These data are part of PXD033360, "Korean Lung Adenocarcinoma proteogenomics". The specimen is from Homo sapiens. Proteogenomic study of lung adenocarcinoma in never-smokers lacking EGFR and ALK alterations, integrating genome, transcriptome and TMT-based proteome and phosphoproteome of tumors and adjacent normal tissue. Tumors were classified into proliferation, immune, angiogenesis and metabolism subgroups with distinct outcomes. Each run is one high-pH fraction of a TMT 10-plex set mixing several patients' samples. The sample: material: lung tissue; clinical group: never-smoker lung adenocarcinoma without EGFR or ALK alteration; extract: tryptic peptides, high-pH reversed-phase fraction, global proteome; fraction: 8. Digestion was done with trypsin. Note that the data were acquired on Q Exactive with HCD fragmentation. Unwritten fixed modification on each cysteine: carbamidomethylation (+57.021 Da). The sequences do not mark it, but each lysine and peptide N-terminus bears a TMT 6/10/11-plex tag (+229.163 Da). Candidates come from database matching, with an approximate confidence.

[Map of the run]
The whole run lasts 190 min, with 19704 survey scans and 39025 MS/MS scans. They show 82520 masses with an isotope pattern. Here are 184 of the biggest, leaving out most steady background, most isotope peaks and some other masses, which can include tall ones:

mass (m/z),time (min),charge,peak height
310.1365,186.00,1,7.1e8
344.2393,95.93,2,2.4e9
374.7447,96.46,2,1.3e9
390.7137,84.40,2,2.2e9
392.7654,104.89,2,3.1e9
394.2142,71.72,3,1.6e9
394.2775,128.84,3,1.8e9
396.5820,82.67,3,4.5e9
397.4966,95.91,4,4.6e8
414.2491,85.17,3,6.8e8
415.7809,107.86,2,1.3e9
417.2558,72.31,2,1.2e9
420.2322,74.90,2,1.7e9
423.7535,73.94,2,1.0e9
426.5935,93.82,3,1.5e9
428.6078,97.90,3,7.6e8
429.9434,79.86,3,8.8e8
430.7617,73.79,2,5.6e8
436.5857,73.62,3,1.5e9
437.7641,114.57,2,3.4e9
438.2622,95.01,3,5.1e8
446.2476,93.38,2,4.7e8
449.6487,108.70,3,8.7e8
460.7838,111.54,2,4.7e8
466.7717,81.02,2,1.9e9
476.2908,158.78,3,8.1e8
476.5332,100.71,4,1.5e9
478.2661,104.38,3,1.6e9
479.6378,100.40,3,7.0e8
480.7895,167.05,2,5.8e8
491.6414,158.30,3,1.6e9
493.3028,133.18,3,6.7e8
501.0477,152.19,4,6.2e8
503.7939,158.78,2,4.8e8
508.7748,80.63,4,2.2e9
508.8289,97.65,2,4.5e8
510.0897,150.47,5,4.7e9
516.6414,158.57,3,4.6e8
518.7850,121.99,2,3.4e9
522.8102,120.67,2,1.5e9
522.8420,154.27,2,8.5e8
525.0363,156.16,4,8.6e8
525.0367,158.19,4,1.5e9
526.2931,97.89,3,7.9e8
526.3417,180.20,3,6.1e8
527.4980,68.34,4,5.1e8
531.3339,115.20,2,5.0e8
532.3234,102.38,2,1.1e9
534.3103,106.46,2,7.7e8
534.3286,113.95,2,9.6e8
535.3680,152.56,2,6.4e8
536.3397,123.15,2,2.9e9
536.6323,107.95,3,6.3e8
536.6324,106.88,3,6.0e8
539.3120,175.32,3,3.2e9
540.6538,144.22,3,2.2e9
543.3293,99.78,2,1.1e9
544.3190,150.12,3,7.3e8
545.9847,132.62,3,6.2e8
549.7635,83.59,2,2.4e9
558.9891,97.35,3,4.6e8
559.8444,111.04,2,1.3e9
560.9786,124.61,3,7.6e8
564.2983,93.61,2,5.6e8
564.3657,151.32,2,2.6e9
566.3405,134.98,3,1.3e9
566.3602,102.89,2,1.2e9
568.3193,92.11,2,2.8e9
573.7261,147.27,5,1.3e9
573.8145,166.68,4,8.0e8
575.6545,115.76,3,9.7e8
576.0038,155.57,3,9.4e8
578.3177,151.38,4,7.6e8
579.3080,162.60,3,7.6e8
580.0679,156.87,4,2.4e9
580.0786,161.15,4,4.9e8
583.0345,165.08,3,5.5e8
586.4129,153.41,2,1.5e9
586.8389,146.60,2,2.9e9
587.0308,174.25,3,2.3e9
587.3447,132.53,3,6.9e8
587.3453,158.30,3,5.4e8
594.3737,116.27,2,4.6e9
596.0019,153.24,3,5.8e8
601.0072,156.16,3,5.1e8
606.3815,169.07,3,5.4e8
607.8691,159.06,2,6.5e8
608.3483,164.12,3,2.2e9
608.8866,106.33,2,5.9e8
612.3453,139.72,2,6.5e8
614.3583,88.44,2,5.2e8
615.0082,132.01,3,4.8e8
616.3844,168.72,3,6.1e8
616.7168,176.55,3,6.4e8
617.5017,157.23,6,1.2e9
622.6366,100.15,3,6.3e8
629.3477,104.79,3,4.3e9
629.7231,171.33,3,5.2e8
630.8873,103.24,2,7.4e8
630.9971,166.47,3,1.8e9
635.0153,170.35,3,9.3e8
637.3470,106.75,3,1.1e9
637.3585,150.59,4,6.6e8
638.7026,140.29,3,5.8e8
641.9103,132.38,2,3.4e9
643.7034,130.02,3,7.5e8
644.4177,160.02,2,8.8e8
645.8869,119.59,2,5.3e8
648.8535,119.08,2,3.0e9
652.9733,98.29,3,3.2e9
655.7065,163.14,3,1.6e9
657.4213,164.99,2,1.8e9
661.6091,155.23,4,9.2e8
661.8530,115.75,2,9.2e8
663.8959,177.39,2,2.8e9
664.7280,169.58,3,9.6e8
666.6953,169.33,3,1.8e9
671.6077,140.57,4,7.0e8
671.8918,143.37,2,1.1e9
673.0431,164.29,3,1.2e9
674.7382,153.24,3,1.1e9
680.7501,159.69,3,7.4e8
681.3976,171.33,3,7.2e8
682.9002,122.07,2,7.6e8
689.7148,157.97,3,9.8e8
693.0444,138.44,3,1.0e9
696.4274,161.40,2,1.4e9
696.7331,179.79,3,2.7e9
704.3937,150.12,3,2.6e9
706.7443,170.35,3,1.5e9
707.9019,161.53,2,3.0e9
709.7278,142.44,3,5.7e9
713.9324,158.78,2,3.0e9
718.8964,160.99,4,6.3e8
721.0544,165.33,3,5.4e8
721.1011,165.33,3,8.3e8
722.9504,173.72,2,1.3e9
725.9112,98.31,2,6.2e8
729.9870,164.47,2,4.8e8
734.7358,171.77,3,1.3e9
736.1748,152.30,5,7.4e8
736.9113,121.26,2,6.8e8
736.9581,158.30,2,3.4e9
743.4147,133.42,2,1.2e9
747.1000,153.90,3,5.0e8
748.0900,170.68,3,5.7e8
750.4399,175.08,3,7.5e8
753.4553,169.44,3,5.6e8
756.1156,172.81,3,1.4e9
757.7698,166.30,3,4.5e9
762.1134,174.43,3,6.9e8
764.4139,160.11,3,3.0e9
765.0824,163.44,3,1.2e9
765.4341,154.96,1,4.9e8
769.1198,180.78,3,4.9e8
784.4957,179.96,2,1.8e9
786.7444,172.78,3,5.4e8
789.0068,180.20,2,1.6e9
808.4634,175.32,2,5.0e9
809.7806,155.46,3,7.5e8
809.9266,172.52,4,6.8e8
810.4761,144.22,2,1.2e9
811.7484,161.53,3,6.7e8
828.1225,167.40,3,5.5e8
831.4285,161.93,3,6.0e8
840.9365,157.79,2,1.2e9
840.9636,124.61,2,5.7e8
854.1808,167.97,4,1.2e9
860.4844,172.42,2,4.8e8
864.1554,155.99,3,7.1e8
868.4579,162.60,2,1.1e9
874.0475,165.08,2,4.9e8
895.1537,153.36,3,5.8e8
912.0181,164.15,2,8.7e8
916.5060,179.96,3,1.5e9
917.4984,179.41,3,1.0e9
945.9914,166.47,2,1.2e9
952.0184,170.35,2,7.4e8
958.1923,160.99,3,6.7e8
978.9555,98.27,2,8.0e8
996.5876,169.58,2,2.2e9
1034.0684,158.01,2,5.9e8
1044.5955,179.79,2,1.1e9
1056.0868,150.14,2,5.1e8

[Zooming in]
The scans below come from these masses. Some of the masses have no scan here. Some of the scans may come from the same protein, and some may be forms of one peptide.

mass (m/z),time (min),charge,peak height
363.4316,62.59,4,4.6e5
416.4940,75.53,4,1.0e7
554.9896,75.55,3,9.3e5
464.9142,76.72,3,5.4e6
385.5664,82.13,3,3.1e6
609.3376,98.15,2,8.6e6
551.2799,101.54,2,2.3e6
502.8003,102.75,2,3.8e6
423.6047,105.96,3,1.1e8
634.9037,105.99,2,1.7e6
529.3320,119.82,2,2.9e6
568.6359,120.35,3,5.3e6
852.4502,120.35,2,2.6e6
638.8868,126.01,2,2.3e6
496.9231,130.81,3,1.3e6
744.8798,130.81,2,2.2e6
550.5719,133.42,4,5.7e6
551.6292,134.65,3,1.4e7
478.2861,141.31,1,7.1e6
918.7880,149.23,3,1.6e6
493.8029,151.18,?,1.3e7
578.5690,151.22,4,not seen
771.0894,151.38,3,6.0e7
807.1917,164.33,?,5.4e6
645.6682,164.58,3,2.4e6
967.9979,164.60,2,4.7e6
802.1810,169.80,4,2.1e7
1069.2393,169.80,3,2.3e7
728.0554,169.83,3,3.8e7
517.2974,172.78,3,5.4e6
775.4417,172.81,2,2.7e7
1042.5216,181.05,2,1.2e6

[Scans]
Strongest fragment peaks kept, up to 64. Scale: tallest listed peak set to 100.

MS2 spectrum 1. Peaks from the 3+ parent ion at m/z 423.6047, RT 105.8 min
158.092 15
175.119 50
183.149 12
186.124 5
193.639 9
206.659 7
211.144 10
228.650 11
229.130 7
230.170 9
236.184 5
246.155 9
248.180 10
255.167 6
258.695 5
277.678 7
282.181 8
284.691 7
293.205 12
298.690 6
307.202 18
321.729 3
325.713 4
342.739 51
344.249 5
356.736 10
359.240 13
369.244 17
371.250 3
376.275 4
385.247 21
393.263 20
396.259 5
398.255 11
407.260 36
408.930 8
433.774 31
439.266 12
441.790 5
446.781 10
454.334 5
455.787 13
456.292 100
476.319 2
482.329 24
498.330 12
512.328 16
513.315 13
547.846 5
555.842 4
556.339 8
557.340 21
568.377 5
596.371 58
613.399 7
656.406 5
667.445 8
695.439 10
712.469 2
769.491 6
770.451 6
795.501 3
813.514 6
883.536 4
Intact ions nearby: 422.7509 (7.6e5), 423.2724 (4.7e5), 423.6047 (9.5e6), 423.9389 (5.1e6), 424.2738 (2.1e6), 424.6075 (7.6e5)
What it could be:
1. RLNVTPLAR 99%
Protein: Acetyl-CoA acetyltransferase, mitochondrial (ACAT1, P24752)
Identified fragments:
456.29,y4
596.37,b3-NH3
175.12,y1
407.26,b5++
482.33,b2-NH3
557.34,y5
307.20,b3++
512.33,b7++
158.09,y1-NH3
455.79,b6++
359.24,y3
183.15,internal-PL-CO
439.27,y4-NH3
228.65,y4++
398.26,b5-H2O++
211.14,internal-PL
695.44,b4-NH3
446.78,b6-H2O++
356.74,b4++
246.16,y2
193.64,b1++
230.17,cleaved tag
282.18,internal-PLA
229.13,y2-NH3
613.40,b3
813.51,b5
298.69,b3-NH3++
770.45,y7
656.41,y6
547.85,b8++
883.54,y8
795.50,b5-H2O
712.47,b4

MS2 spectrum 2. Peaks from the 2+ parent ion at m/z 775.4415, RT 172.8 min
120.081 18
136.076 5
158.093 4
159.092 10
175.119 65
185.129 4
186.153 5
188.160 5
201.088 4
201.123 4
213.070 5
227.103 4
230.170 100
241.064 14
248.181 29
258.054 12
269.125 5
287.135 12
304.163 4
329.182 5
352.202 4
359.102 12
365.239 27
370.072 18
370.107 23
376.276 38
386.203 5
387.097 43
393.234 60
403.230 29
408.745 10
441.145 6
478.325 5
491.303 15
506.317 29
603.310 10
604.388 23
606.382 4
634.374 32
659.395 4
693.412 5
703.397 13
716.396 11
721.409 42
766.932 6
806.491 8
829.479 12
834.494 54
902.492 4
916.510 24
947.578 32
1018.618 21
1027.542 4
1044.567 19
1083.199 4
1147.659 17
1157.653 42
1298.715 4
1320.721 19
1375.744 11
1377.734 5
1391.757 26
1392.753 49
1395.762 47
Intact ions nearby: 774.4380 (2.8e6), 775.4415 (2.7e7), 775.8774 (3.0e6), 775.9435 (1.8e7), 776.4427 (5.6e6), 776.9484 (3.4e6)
What it could be:
1. YLQSLLAEVER 99%
Protein: Luc7-like protein 3 (LUC7L3, O95232)
Identified fragments:
230.17,cleaved tag
175.12,y1
393.23,b1
834.49,b5
721.41,b4
1157.65,y10
634.37,b3
947.58,b6
506.32,b2
403.23,y3
365.24,a1
916.51,y8
1018.62,b7
1044.57,y9
1147.66,b8
703.40,b4-H2O
829.48,y7
287.14,y2-NH3
716.40,y6
603.31,y5
766.93,prec-NH3++
478.33,a2
136.08,immonium Y
386.20,y3-NH3
693.41,a4
329.18,internal-LQS
201.12,internal-SL
304.16,y2
201.09,internal-AE
1027.54,y9-NH3
158.09,y1-NH3
606.38,a3
185.13,internal-LA

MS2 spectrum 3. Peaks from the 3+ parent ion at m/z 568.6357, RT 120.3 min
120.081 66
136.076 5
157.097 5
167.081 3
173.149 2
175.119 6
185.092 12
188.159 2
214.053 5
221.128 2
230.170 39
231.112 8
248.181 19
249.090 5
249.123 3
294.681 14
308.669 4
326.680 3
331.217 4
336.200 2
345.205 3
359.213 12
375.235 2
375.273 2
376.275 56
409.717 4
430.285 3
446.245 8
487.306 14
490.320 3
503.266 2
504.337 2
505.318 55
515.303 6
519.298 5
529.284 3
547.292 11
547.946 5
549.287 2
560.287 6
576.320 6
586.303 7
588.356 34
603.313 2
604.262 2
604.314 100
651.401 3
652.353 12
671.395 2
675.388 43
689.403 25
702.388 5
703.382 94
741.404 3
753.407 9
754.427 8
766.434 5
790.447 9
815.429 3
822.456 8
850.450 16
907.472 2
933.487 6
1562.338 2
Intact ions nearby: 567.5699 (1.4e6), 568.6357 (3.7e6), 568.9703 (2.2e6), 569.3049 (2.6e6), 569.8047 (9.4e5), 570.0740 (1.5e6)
What it could be:
1. ESTGVFTTM[Oxidation]EK 99%
Protein: Glyceraldehyde-3-phosphate dehydrogenase (GAPDH, P04406)
Identified fragments:
604.31,b4
703.38,b5
120.08,immonium F
376.28,y1
505.32,y2
675.39,a5
230.17,cleaved tag
588.36,y3-CH4SO
689.40,y4-CH4SO
850.45,b6
294.68,y3-CH4SO++
487.31,y2-H2O
359.21,b1
652.35,y3
547.29,b3
790.45,y5-CH4SO
753.41,y4
822.46,a6
231.11,internal-FT-H2O
446.25,b2
586.30,b4-H2O
933.49,b7-H2O
576.32,a4
519.30,a3
157.10,internal-GV
249.09,internal-TM[Oxidation]
331.22,a1
326.68,y3++
529.28,b3-H2O
249.12,internal-FT
221.13,internal-FT-CO

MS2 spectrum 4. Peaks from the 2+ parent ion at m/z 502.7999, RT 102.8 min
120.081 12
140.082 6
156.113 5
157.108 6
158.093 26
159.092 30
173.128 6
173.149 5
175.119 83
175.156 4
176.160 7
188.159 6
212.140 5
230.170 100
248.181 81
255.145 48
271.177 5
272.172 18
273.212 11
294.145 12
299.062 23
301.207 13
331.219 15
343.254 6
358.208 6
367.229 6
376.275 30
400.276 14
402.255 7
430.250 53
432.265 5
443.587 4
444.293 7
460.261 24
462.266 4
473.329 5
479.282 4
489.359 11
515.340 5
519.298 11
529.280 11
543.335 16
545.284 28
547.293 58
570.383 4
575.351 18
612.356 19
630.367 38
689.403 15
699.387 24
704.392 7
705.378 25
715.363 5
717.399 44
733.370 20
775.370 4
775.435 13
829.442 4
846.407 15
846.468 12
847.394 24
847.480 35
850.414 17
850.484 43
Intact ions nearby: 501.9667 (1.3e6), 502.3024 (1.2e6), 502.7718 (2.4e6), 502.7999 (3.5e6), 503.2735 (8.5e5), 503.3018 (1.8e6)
What it could be:
1. AEISSIR 50%
2. AELSSIR 50%
The sequence fits with Ile and with Leu.
Protein: Ankycorbin (RAI14, Q9P0K7) (or a close relative)
Identified fragments (best match):
230.17,cleaved tag
175.12,y1
430.25,b2
717.40,b5
630.37,b4
158.09,y1-NH3
699.39,b5-H2O
612.36,b4-H2O
575.35,y5
543.34,b3
689.40,a5
301.21,b1
273.21,a1
402.26,a2
704.39,y6
157.11,y1-H2O
358.21,y3-NH3
271.18,y2-NH3
515.34,a3
462.27,y4

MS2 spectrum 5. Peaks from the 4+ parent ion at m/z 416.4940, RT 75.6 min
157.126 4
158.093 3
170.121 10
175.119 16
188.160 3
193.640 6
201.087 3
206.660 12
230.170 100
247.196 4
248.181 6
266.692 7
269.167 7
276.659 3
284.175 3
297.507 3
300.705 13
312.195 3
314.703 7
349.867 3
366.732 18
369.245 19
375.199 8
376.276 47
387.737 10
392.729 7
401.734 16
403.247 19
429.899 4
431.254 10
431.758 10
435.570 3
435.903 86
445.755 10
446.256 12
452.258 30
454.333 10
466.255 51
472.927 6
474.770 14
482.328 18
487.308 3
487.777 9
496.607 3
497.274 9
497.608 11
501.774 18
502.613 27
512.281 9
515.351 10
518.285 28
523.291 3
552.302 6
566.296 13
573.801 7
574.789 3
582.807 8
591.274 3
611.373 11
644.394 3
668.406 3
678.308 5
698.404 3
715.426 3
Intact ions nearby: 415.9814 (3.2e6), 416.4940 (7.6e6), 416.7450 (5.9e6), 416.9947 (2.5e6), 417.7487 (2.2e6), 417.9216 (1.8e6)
What it could be:
1. RLESSEAERK 99%
Protein: Ankycorbin (RAI14, Q9P0K7)
Identified fragments:
230.17,cleaved tag
466.26,b6++
376.28,y1
518.29,y7++
501.77,b7++
366.73,y4++
482.33,b2-NH3
401.73,b5++
474.77,y6++
566.30,b8++
611.37,b3-NH3
515.35,y2-NH3
431.76,y5++ isotope
431.25,y5++
582.81,y8++
314.70,b3++
266.69,y2++
573.80,y8-H2O++
392.73,b5-H2O++
193.64,b1++
429.90,b9+++
698.40,b4-NH3
644.39,y3-NH3
715.43,b4

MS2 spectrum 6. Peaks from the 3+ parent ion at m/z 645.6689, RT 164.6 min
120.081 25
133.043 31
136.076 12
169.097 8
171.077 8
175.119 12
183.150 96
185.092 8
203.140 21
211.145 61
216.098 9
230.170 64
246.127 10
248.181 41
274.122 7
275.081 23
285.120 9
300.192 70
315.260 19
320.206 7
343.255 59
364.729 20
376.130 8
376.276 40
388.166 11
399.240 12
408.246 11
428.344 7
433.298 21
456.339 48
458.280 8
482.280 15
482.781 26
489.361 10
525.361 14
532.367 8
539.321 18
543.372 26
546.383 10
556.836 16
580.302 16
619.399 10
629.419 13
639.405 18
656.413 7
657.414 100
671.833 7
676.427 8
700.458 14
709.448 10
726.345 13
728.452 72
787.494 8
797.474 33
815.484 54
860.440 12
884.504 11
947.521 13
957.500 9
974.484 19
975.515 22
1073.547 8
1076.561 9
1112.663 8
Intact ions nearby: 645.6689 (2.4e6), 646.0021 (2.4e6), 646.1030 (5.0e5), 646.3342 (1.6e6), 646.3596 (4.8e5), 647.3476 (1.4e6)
What it could be:
1. IISNASCTTNCLAPLA 99%
Protein: Glyceraldehyde-3-phosphate dehydrogenase (GAPDH, P04406)
Identified fragments:
657.41,b4
183.15,internal-PL-CO
728.45,b5
300.19,y3
230.17,cleaved tag
211.15,internal-PL
343.26,b1
815.48,b6
456.34,b2
797.47,b6-H2O
133.04,immonium C(cam)
543.37,b3
275.08,internal-NC
975.52,b7
203.14,y2
315.26,a1
639.41,b4-H2O
525.36,b3-H2O
700.46,a5
947.52,a7
629.42,a4
388.17,internal-NCL
246.13,internal-CL-CO
957.50,b7-H2O
1076.56,b8
216.10,internal-TN
787.49,a6
376.13,internal-TNC
169.10,internal-AP
274.12,internal-CL
428.34,a2

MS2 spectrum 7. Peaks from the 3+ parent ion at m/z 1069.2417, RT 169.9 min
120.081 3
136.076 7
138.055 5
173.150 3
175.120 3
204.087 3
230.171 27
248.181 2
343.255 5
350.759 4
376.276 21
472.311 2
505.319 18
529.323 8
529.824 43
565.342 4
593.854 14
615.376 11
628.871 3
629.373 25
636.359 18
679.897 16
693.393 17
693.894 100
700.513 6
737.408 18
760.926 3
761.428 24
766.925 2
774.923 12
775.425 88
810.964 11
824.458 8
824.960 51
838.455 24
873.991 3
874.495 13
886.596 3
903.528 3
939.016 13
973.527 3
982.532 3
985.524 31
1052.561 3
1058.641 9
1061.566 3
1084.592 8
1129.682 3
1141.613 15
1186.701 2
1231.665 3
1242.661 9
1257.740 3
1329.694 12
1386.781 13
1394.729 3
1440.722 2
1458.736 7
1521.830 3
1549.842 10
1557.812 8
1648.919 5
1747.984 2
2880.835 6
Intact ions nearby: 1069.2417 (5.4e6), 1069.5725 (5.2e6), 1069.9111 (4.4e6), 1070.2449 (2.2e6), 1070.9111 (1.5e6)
What it could be:
1. IKWGDAGAEYVVESTGVFTTMEK 99%
Protein: Glyceraldehyde-3-phosphate dehydrogenase (GAPDH, P04406)
Identified fragments:
693.89,b9++
775.43,b10++
824.96,b11++
529.82,b5++
985.52,y6
230.17,cleaved tag
629.37,b8++
838.46,y5
376.28,y1
636.36,y3
737.41,y4
505.32,y2
1141.61,y8
593.85,b7++
874.50,b12++
1386.78,b9
939.02,b13++
1329.69,y10
1549.84,b10
1242.66,y9
1058.64,b5
1557.81,y12
1084.59,y7
1458.74,y11
136.08,immonium Y
700.51,b2
1648.92,b11
343.26,b1
350.76,b2++
565.34,b6++
1257.74,b8
1061.57,b16++
120.08,immonium F
1052.56,b16-H2O++
886.60,b3
973.53,b14-H2O++
982.53,b14++
1129.68,b6
1440.72,y11-H2O
1186.70,b7
1747.98,b12
472.31,b4++

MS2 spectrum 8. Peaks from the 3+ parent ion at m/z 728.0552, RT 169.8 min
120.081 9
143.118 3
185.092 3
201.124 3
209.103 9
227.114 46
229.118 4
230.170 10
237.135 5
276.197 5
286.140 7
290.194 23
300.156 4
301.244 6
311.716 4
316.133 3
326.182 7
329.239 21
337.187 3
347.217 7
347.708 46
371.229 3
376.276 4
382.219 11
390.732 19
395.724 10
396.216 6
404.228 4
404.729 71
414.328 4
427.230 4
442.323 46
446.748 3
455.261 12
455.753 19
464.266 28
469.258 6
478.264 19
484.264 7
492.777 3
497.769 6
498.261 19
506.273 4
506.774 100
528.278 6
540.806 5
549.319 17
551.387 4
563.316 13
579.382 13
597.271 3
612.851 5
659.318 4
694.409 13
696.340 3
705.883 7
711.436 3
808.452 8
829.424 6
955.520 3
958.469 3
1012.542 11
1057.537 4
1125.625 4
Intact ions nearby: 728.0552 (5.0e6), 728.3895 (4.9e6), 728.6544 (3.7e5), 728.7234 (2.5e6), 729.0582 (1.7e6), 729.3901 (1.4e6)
What it could be:
1. VIHDNFGIVEGLMTTVHA 99%
Protein: Glyceraldehyde-3-phosphate dehydrogenase (GAPDH, P04406)
Identified fragments:
506.77,b7++
404.73,b5++
442.32,b2
347.71,b4++
227.11,y2
290.19,b3++
329.24,b1
478.26,b6++
498.26,b7-NH3++
579.38,b3
694.41,b4
563.32,b8++
1012.54,b7
395.72,b5-H2O++
230.17,cleaved tag
120.08,immonium F
209.10,y2-H2O
808.45,b5
705.88,b11++
286.14,internal-VEG
326.18,y3
528.28,y5
301.24,a1
396.22,b5-NH3++
469.26,b6-H2O++
497.77,b7-H2O++
829.42,y8
612.85,b9++
237.14,internal-VH
427.23,y4
414.33,a2
229.12,internal-VE
1125.63,b8
659.32,y6
551.39,a3
300.16,internal-EGL
1057.54,y10
955.52,b6
201.12,internal-TV
958.47,y9

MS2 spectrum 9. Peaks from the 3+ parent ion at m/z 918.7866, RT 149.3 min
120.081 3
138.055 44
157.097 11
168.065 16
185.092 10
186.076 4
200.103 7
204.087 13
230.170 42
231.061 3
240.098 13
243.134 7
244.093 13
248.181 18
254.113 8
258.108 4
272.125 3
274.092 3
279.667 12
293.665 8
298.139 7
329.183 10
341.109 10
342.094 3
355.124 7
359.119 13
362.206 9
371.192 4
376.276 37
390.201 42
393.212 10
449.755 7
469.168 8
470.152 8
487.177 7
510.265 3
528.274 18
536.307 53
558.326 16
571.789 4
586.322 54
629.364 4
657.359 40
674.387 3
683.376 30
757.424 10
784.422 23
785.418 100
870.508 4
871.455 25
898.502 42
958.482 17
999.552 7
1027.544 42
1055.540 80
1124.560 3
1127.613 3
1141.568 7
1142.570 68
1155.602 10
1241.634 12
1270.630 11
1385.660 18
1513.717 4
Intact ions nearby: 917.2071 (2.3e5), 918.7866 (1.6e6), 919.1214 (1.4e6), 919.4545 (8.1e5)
What it could be:
1. CPVAQLEQDDQVSPSSTFCK 99%
Protein: Beta-arrestin-2 (ARRB2, P32121)
Identified fragments:
785.42,b5
1055.54,y7
1142.57,y8
586.32,b3
536.31,y2
1027.54,b7
898.50,b6
230.17,cleaved tag
390.20,b1
657.36,b4
376.28,y1
683.38,y3
871.46,y5
784.42,y4
1385.66,b10
528.27,y7++
958.48,y6
558.33,a3
240.10,internal-EQ-H2O
244.09,internal-QD
359.12,internal-QDD
1241.63,y9
157.10,internal-SP-CO
1270.63,b9
1155.60,b8
185.09,internal-SP
757.42,a5
362.21,a1
254.11,internal-SPS-H2O
487.18,internal-QDDQ
200.10,internal-AQ
243.13,internal-LE
999.55,a7
258.11,internal-EQ
371.19,internal-QLE
571.79,y8++
1513.72,b11
629.36,a4
870.51,a6
120.08,immonium F
1124.56,y8-H2O
272.13,internal-SPS
1127.61,a8
231.06,internal-DD

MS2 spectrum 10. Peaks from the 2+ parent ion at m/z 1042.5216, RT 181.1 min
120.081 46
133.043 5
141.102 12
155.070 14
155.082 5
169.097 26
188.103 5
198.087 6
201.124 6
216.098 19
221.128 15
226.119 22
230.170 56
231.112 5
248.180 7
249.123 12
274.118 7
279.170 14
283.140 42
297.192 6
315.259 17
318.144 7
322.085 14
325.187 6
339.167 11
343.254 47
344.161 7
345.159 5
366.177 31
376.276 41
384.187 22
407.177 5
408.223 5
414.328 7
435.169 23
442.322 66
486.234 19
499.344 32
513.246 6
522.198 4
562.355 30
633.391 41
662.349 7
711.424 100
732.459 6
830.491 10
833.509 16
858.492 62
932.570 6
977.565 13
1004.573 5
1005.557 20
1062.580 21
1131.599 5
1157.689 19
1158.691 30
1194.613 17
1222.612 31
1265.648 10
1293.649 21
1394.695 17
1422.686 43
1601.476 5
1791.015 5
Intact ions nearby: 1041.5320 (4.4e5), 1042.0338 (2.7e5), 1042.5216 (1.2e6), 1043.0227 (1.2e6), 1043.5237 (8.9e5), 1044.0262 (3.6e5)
What it could be:
1. LVGPDFFGCAEPANTFL 99%
Protein: Stromelysin-3 (MMP11, P24347)
Identified fragments:
711.42,b5
442.32,b2
858.49,b6
230.17,cleaved tag
343.25,b1
120.08,immonium F
1422.69,b11
283.14,internal-PAN
499.34,b3
1222.61,b9
169.10,internal-PA
384.19,internal-PANT
1062.58,b8
1293.65,b10
1005.56,b7
216.10,internal-NT
1194.61,a9
315.26,a1
1394.70,a11
221.13,internal-TF-CO
279.17,y2
977.57,a7
141.10,internal-PA-CO
249.12,internal-TF
830.49,a6
1265.65,a10
414.33,a2
662.35,y6
198.09,internal-NT-H2O
231.11,internal-TF-H2O
188.10,internal-NT-CO
133.04,immonium C(cam)
155.08,internal-GP

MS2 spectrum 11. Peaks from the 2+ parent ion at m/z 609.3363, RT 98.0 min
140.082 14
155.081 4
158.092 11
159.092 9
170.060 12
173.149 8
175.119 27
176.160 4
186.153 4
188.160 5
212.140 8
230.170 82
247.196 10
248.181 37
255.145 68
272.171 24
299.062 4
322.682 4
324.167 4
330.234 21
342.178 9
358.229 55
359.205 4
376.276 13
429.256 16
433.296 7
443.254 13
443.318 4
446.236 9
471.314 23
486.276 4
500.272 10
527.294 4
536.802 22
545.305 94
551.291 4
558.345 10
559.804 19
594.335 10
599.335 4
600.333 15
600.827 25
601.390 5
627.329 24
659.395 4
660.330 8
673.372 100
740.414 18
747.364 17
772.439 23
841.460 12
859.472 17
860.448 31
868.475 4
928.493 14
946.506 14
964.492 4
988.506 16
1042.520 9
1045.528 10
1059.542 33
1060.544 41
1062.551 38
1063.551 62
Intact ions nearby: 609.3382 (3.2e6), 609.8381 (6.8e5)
What it could be:
1. QLSDVSSPR 99%
Protein: Ankycorbin (RAI14, Q9P0K7)
Identified fragments:
673.37,b4
545.31,y5
230.17,cleaved tag
255.15,y2-NH3
358.23,b1
860.45,y8
175.12,y1
600.83,prec-NH3++
272.17,y2
772.44,b5
471.31,b2
330.23,a1
747.36,y7
859.47,b6
600.33,prec-H2O++
928.49,b7-H2O
946.51,b7
841.46,b6-H2O
158.09,y1-NH3
558.35,b3
342.18,y3-NH3
446.24,y4
660.33,y6
359.21,y3
527.29,y5-H2O
443.32,a2

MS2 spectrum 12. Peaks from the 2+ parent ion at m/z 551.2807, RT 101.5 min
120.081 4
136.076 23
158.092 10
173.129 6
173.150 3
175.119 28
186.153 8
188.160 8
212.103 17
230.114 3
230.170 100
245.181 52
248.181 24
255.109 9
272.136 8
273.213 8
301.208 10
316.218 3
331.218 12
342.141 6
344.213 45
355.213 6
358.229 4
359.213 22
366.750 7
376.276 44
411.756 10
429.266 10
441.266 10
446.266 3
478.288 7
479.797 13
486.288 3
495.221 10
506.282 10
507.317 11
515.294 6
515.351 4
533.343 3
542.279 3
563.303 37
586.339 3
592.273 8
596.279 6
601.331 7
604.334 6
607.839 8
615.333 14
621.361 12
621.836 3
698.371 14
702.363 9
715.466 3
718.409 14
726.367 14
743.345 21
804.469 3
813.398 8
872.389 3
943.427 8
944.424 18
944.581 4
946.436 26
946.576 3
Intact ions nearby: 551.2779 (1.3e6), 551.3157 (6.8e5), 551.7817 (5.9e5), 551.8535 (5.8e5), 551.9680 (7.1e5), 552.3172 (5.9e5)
What it could be:
1. EFGYSNR 99%
Protein: Glyceraldehyde-3-phosphate dehydrogenase (GAPDH, P04406)
Identified fragments:
230.17,cleaved tag
563.30,b3
175.12,y1
136.08,immonium Y
359.21,b1
743.35,y6
726.37,b4
698.37,a4
331.22,a1
158.09,y1-NH3
506.28,b2
272.14,y2-NH3
813.40,b5
478.29,a2
596.28,y5
120.08,immonium F
542.28,prec-H2O++

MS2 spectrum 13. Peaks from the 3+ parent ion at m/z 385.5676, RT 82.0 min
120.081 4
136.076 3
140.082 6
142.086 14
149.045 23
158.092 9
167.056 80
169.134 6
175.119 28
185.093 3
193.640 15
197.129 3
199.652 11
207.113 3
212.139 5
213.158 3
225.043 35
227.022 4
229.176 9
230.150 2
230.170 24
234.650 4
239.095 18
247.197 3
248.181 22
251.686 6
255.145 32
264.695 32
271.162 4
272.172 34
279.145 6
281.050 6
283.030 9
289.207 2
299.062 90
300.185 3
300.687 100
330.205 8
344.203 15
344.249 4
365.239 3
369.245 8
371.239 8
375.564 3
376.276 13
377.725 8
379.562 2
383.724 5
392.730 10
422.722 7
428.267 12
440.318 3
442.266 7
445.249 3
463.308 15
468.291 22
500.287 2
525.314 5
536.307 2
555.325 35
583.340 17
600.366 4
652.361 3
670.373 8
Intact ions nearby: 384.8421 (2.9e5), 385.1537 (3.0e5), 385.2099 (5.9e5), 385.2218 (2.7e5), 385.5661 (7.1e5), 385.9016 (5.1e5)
What it could be:
1. RVDSPVPR 99%
Protein: Stromelysin-3 (MMP11, P24347)
Identified fragments:
300.69,b3++
555.33,y5
272.17,y2
255.15,y2-NH3
175.12,y1
230.17,cleaved tag
468.29,y4
583.34,b3-NH3
344.20,b4++
193.64,b1++
392.73,b5++
158.09,y1-NH3
670.37,b4-NH3
371.24,y3
442.27,b6++
383.72,b5-H2O++
234.65,y4++
600.37,b3
379.56,prec-H2O+++

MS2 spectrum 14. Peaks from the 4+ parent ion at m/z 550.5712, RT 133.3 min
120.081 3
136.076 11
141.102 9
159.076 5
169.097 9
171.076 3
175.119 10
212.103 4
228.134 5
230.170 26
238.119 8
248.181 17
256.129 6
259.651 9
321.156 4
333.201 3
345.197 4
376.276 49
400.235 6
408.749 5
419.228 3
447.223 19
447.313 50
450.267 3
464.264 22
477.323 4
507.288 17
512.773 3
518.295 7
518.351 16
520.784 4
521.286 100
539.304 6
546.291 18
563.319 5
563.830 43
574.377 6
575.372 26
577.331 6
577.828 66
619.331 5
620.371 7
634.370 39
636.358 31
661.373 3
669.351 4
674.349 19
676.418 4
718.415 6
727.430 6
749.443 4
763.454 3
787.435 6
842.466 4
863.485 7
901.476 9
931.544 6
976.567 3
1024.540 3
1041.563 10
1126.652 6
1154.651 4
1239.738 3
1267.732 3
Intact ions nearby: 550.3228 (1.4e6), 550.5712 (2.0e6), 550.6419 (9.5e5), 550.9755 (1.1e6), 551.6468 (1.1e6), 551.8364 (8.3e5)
What it could be:
1. DGRGALQNIIPASTGAAK via the M+1 peak 99%
Protein: Glyceraldehyde-3-phosphate dehydrogenase (GAPDH, P04406)
Identified fragments:
521.29,b8++
577.83,b9++
447.31,y2
376.28,y1
634.37,b10++
575.37,y4
230.17,cleaved tag
464.26,b7++
518.35,y3
1041.56,b8
169.10,internal-PA
141.10,internal-PA-CO
238.12,internal-PAS-H2O
400.24,b6++
718.42,b12++
256.13,internal-PAS
1126.65,a9
931.54,y8
228.13,internal-NI
159.08,internal-AS
676.42,y5
1154.65,b9
669.35,b5-NH3
345.20,b1
1239.74,a10
763.45,y6
512.77,b8-NH3++
1267.73,b10
1024.54,b8-NH3

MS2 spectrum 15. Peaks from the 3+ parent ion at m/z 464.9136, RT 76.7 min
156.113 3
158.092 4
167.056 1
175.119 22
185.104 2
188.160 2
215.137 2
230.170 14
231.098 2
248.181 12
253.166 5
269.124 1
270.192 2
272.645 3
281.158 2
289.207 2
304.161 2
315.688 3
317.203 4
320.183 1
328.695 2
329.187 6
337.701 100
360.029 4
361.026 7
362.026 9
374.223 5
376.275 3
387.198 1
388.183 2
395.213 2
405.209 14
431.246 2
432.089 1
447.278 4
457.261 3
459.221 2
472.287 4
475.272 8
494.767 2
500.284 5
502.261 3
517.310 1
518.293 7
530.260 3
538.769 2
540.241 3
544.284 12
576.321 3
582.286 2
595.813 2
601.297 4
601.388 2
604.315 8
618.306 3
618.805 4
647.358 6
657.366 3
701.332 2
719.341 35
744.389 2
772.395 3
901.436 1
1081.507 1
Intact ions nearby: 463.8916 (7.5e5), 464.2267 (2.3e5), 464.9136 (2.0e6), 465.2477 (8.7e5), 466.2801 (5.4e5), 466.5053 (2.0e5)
What it could be:
1. SGTEDLRTER 99%
Protein: EH domain-binding protein 1 (EHBP1, Q8NDI1)
Identified fragments:
337.70,y5++
719.34,b5
175.12,y1
405.21,y3
230.17,cleaved tag
544.28,y4-NH3
604.32,b4
475.27,b3
329.19,y5-NH3++
374.22,b2
500.28,internal-LRTE
447.28,a3
158.09,y1-NH3
601.30,b9-NH3++
317.20,b1
772.40,y6-NH3
576.32,a4
272.65,y4-NH3++
657.37,y5-NH3
530.26,y9-NH3++
457.26,b3-H2O
231.10,internal-TE
281.16,y4++
538.77,y9++
304.16,y2
289.21,a1
494.77,b7++
701.33,b5-H2O
270.19,internal-LR
328.70,y5-H2O++
388.18,y3-NH3
395.21,y6++
387.20,y3-H2O
901.44,y7-NH3

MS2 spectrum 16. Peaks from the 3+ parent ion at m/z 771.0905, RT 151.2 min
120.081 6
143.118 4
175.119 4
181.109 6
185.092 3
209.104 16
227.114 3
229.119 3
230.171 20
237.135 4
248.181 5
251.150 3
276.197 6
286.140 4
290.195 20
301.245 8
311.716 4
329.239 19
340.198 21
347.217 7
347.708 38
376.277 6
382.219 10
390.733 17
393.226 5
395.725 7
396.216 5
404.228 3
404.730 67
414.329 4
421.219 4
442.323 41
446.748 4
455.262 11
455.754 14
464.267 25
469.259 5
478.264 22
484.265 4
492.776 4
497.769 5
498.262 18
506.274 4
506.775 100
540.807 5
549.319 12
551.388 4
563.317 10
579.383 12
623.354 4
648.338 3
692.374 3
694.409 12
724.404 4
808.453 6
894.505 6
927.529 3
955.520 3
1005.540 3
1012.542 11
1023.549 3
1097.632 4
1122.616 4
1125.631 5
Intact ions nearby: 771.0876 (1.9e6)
Relative to scan 8, this peptide measures about 129.11 Da heavier. The peaks in common include that scan's b5, b5++, b6, b6++, b7, b7++, b8 and b8++.
What it could be:
1. VIHDNFGIVEGLM[Oxidation]TTVHAI 90%
Protein: Glyceraldehyde-3-phosphate dehydrogenase (GAPDH, P04406)
Identified fragments:
506.78,b7++
404.73,b5++
442.32,b2
347.71,b4++
478.26,b6++
340.20,y3
290.20,b3++
230.17,cleaved tag
329.24,b1
498.26,b7-NH3++
209.10,internal-HA
579.38,b3
694.41,b4
1012.54,b7
563.32,b8++
301.25,a1
395.73,b5-H2O++
894.51,y9-CH4SO
120.08,immonium F
808.45,b5
181.11,internal-HA-CO
469.26,b6-H2O++
497.77,b7-H2O++
396.22,b5-NH3++
1125.63,b8
623.35,y6-H2O
286.14,internal-VEG
237.14,internal-VH
724.40,y7-CH4SO
414.33,a2
1122.62,y11-CH4SO
551.39,a3
1097.63,a8
1023.55,y10-CH4SO
955.52,b6
229.12,internal-VE
927.53,a6
251.15,internal-IH

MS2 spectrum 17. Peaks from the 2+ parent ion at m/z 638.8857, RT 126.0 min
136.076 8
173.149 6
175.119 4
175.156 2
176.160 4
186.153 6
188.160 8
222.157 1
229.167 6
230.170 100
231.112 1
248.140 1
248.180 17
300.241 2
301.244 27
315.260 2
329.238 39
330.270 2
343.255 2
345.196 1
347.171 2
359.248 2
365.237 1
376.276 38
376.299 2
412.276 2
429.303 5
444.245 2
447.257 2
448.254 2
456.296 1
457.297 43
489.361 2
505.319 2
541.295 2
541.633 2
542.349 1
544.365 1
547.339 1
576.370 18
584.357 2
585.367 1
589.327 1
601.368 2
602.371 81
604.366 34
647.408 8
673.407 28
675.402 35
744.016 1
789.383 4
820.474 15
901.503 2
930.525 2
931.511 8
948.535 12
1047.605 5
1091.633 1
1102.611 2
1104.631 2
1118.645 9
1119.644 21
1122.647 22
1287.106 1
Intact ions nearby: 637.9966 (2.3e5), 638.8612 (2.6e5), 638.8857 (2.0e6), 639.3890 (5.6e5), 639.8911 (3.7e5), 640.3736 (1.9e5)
What it could be:
1. VQFAPEK 99%
Protein: Beta-arrestin-2 (ARRB2, P32121)
Identified fragments:
230.17,cleaved tag
602.37,y3
457.30,b2
329.24,b1
376.28,y1
675.40,b4
604.37,b3
673.41,y4
301.24,a1
576.37,a3
820.47,y5
948.54,y6
647.41,a4
931.51,y6-NH3
429.30,a2
505.32,y2
901.50,b6
347.17,internal-QFA
930.53,y6-H2O
359.25,y1-NH3
584.36,y3-H2O

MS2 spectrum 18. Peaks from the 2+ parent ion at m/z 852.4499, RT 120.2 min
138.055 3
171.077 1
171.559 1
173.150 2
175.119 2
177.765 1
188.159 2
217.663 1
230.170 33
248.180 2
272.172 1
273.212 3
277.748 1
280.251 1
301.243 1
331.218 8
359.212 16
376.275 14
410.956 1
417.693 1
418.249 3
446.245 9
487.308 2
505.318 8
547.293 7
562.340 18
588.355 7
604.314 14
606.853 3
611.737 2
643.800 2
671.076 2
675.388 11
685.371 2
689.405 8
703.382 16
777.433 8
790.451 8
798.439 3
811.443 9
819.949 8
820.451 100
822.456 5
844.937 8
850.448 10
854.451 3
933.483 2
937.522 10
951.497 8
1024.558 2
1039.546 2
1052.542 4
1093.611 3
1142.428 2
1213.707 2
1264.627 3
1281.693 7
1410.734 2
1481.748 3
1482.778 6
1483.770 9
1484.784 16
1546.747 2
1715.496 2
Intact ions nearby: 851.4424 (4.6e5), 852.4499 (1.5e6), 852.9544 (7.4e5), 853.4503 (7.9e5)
Same neutral mass as scan 3, in a different charge state and at about the same time. Recurring here: that scan's b1, b2, b3, b4, b5, b6, y1 and y2.
What it could be:
1. ESTGVFTTM[Oxidation]EK 99%
Protein: Glyceraldehyde-3-phosphate dehydrogenase (GAPDH, P04406)
Identified fragments:
820.45,prec-CH4SO++
230.17,cleaved tag
703.38,b5
359.21,b1
376.28,y1
604.31,b4
675.39,a5
937.52,y6-CH4SO
850.45,b6
446.25,b2
331.22,a1
951.50,b7
790.45,y5-CH4SO
505.32,y2
689.41,y4-CH4SO
547.29,b3
1281.69,y10-CH4SO
588.36,y3-CH4SO
822.46,a6
1052.54,b8
418.25,a2
1093.61,y8-CH4SO
854.45,y5
1264.63,b10-CH4SO
933.48,b7-H2O
487.31,y2-H2O
685.37,b5-H2O

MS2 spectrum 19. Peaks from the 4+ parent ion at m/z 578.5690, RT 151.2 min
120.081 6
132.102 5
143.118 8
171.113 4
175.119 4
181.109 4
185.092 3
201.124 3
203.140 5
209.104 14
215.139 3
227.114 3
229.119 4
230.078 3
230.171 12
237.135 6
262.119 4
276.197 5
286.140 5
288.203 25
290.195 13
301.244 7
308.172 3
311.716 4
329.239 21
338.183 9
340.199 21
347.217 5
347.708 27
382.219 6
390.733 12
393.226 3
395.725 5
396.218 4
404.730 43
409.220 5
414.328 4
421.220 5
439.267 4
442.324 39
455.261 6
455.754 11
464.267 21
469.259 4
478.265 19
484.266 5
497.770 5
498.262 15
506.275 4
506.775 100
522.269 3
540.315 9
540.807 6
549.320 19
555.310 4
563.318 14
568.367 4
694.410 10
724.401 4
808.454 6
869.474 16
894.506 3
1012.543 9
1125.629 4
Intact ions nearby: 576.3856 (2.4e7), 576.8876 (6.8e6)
The same neutral mass as scan 16, at another charge and at about the same time. The peaks in common include scan 16's b5, b5++, b6++, b7, b7++, b8, b8++ and y3.
What it could be:
1. VIHDNFGIVEGLM[Oxidation]TTVHAI 90%
Protein: Glyceraldehyde-3-phosphate dehydrogenase (GAPDH, P04406)
Identified fragments:
506.78,b7++
404.73,b5++
442.32,b2
347.71,b4++
329.24,b1
340.20,y3
478.27,b6++
498.26,b7-NH3++
563.32,b8++
209.10,internal-HA
290.20,b3++
230.17,cleaved tag
694.41,b4
338.18,internal-TVH
540.32,y5
1012.54,b7
143.12,internal-GI-CO
301.24,a1
237.14,internal-VH
120.08,immonium F
808.45,b5
497.77,b7-H2O++
395.73,b5-H2O++
286.14,internal-VEG
132.10,y1
203.14,y2
409.22,internal-TVHA
181.11,internal-HA-CO
439.27,y4
171.11,internal-GI
414.33,a2
469.26,b6-H2O++
724.40,y7-CH4SO
229.12,internal-VE
262.12,internal-NF
1125.63,b8
396.22,b5-NH3++
230.08,internal-DN
894.51,y9-CH4SO
201.12,internal-TV
308.17,internal-VHA

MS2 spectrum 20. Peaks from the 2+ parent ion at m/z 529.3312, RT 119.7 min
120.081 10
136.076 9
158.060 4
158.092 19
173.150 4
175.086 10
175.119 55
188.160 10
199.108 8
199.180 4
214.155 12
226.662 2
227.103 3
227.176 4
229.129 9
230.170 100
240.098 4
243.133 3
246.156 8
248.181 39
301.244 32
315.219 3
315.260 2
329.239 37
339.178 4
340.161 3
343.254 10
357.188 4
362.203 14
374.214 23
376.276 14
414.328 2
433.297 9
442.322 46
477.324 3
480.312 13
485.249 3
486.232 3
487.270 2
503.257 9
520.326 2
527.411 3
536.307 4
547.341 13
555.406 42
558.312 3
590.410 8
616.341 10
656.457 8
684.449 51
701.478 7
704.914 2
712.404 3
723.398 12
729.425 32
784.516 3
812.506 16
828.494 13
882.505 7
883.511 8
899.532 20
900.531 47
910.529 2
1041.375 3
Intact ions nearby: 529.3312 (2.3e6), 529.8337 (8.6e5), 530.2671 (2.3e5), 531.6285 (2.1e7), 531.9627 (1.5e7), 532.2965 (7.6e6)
What it could be:
1. VLLEQAR 99%
Protein: EH domain-binding protein 1 (EHBP1, Q8NDI1)
Identified fragments:
230.17,cleaved tag
175.12,y1
684.45,b4
442.32,b2
555.41,b3
329.24,b1
301.24,a1
729.43,y6
374.21,y3
158.09,y1-NH3
812.51,b5
616.34,y5
229.13,y2-NH3
503.26,y4
656.46,a4
246.16,y2
199.18,internal-LL-CO
357.19,y3-NH3
227.18,internal-LL
243.13,internal-LE
712.40,y6-NH3
784.52,a5
527.41,a3
486.23,y4-NH3
485.25,y4-H2O
414.33,a2
520.33,prec-H2O++

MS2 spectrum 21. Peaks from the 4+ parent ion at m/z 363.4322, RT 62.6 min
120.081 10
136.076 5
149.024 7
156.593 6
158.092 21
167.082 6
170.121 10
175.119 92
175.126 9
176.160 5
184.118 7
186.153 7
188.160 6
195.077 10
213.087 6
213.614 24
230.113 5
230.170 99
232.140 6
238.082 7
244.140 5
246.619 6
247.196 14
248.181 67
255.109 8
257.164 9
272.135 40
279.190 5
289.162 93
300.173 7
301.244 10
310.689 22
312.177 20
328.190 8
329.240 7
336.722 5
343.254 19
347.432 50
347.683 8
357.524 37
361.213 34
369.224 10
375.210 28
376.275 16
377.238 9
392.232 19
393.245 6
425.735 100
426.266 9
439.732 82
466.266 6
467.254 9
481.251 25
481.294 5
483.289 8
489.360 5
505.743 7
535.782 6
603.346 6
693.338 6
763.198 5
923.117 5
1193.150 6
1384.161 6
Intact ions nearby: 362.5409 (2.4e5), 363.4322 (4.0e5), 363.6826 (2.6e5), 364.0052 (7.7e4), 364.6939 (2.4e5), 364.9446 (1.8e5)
What it could be:
1. FSREEM[Oxidation]HNR 99%
Protein: Raftlin (RFTN1, Q14699)
Identified fragments:
230.17,cleaved tag
289.16,y2
175.12,y1
439.73,b5++
347.43,prec-CH4SO++++
272.14,y2-NH3
375.21,b4++
213.61,y3++
310.69,b3++
158.09,y1-NH3
120.08,immonium F
377.24,b1
347.68,prec-CH4SO++++ isotope
603.35,b3-NH3

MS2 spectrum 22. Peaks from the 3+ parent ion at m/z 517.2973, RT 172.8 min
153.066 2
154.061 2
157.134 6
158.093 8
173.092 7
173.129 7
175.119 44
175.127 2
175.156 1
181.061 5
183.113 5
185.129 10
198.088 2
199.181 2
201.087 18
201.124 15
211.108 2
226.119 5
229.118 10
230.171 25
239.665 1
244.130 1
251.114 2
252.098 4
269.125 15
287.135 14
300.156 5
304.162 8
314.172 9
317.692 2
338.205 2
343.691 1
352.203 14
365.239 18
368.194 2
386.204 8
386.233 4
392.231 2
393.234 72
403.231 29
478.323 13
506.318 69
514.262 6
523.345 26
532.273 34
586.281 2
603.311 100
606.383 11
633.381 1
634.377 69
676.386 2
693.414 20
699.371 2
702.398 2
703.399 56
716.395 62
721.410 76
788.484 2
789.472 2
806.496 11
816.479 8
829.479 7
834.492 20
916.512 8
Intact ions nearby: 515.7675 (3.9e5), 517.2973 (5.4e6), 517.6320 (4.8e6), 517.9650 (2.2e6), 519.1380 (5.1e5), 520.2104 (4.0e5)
The same neutral mass as scan 2, at another charge and at about the same time. Recurring here: scan 2's b5, y1, y2, y3, y5, y6, y7 and y8.
What it could be:
1. YLQSLLAEVER 99%
Protein: Luc7-like protein 3 (LUC7L3, O95232)
Identified fragments:
603.31,y5
721.41,b4
393.23,b1
506.32,b2
634.38,b3
716.40,y6
703.40,b4-H2O
175.12,y1
532.27,y4
403.23,y3
230.17,cleaved tag
834.49,b5
693.41,a4
201.09,internal-AE
365.24,a1
201.12,internal-SL
287.14,y2-NH3
478.32,a2
806.50,a5
606.38,a3
229.12,internal-EV
185.13,internal-LA
314.17,internal-LAE
386.20,y3-NH3
158.09,y1-NH3
816.48,b5-H2O
304.16,y2
916.51,y8
173.09,internal-AE-CO
829.48,y7
173.13,internal-SL-CO
514.26,y4-H2O
157.13,internal-LA-CO
183.11,internal-SL-H2O
300.16,internal-AEV
211.11,internal-EV-H2O
699.37,y6-NH3
586.28,y5-NH3

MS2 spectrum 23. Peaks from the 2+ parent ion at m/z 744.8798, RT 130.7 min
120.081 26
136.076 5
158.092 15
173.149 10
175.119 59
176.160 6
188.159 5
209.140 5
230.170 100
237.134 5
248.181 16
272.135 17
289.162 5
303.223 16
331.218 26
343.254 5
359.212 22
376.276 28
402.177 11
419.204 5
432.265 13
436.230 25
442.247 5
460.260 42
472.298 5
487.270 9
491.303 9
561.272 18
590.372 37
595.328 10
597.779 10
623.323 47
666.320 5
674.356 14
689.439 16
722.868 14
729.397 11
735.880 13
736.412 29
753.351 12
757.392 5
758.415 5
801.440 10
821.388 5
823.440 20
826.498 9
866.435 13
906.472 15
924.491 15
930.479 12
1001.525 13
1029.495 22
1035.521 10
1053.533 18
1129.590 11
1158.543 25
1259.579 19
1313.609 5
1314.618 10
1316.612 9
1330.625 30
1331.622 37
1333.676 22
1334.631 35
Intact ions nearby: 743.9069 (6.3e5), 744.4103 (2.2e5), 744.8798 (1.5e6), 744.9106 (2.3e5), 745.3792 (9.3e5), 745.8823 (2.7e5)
What it could be:
1. TEYISTEFNR 99%
Protein: RNA polymerase II-associated factor 1 homolog (PAF1, Q8N7H5)
Identified fragments:
230.17,cleaved tag
175.12,y1
623.32,b3
460.26,b2
736.41,b4
331.22,b1
120.08,immonium F
1158.54,y9
436.23,y3
1029.50,y8
823.44,b5
1053.53,b7
272.14,y2-NH3
303.22,a1
158.09,y1-NH3
924.49,b6
906.47,b6-H2O
866.44,y7
432.27,a2
735.88,prec-H2O++
753.35,y6
1035.52,b7-H2O
595.33,a3
666.32,y5
419.20,y3-NH3
289.16,y2
442.25,b2-H2O
136.08,immonium Y
Further peaks fit a co-eluting peptide: ESDIM[Oxidation]TTNGVIHVVDK, charge 3, m/z 744.74; its peaks: y1 376.28, y2 491.30, b3 561.27, y3 590.37, b4 674.36, y4 689.44, b5 821.39, y5 826.50

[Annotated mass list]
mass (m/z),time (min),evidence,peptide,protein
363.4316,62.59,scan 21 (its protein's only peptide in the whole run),FSREEM[Oxidation]HNR,RFTN1 (rests on one peptide)
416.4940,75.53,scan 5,RLESSEAERK,RAI14
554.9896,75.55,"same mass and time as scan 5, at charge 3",RLESSEAERK,RAI14
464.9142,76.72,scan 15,SGTEDLRTER,EHBP1
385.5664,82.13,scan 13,RVDSPVPR,MMP11
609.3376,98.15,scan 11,QLSDVSSPR,RAI14
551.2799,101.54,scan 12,EFGYSNR,GAPDH
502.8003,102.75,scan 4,AEISSIR (I or L uncertain),RAI14 (or a close relative)
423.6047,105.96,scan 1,RLNVTPLAR,ACAT1
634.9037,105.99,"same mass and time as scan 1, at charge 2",RLNVTPLAR,ACAT1
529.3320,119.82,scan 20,VLLEQAR,EHBP1
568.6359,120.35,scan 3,ESTGVFTTM[Oxidation]EK,GAPDH
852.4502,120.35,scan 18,ESTGVFTTM[Oxidation]EK,GAPDH
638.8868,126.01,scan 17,VQFAPEK,ARRB2
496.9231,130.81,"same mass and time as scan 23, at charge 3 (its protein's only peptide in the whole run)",TEYISTEFNR,PAF1 (rests on one peptide)
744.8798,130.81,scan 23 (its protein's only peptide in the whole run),TEYISTEFNR,PAF1 (rests on one peptide)
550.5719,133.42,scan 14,DGRGALQNIIPASTGAAK via the M+1 peak,GAPDH
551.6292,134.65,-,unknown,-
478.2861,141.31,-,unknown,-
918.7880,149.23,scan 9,CPVAQLEQDDQVSPSSTFCK,ARRB2
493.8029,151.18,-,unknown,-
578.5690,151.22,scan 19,VIHDNFGIVEGLM[Oxidation]TTVHAI,GAPDH
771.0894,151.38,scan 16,VIHDNFGIVEGLM[Oxidation]TTVHAI,GAPDH
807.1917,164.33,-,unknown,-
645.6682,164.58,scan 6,IISNASCTTNCLAPLA,GAPDH
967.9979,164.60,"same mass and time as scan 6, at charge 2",IISNASCTTNCLAPLA,GAPDH
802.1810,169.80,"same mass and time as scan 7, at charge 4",IKWGDAGAEYVVESTGVFTTMEK,GAPDH
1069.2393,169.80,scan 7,IKWGDAGAEYVVESTGVFTTMEK,GAPDH
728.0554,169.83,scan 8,VIHDNFGIVEGLMTTVHA,GAPDH
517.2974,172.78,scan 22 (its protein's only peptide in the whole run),YLQSLLAEVER,LUC7L3 (rests on one peptide)
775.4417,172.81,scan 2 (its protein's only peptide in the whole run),YLQSLLAEVER,LUC7L3 (rests on one peptide)
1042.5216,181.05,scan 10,LVGPDFFGCAEPANTFL,MMP11

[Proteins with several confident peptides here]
- Scans 3, 6, 7, 8, 12, 14, 16, 18 and 19: 7 peptides of Glyceraldehyde-3-phosphate dehydrogenase (GAPDH, P04406). These scans cover residues 85-107, 146-161, 163-181, 198-215 and 317-323 of its 335 residues.
- Scans 4, 5 and 11: 3 peptides of Ankycorbin (RAI14, Q9P0K7). These scans cover residues 284-292, 314-320 and 444-453 of its 980 residues. 1 of the peptides could also come from a close relative.
- Scans 9 and 17: 2 peptides of Beta-arrestin-2 (ARRB2, P32121). These scans cover residues 172-178 and 252-271 of its 409 residues.
- Scans 10 and 13: 2 peptides of Stromelysin-3 (MMP11, P24347). These scans cover residues 417-424 and 472-488 of its 488 residues.
- Scans 15 and 20: 2 peptides of EH domain-binding protein 1 (EHBP1, Q8NDI1). These scans cover residues 823-829 and 983-992 of its 1231 residues.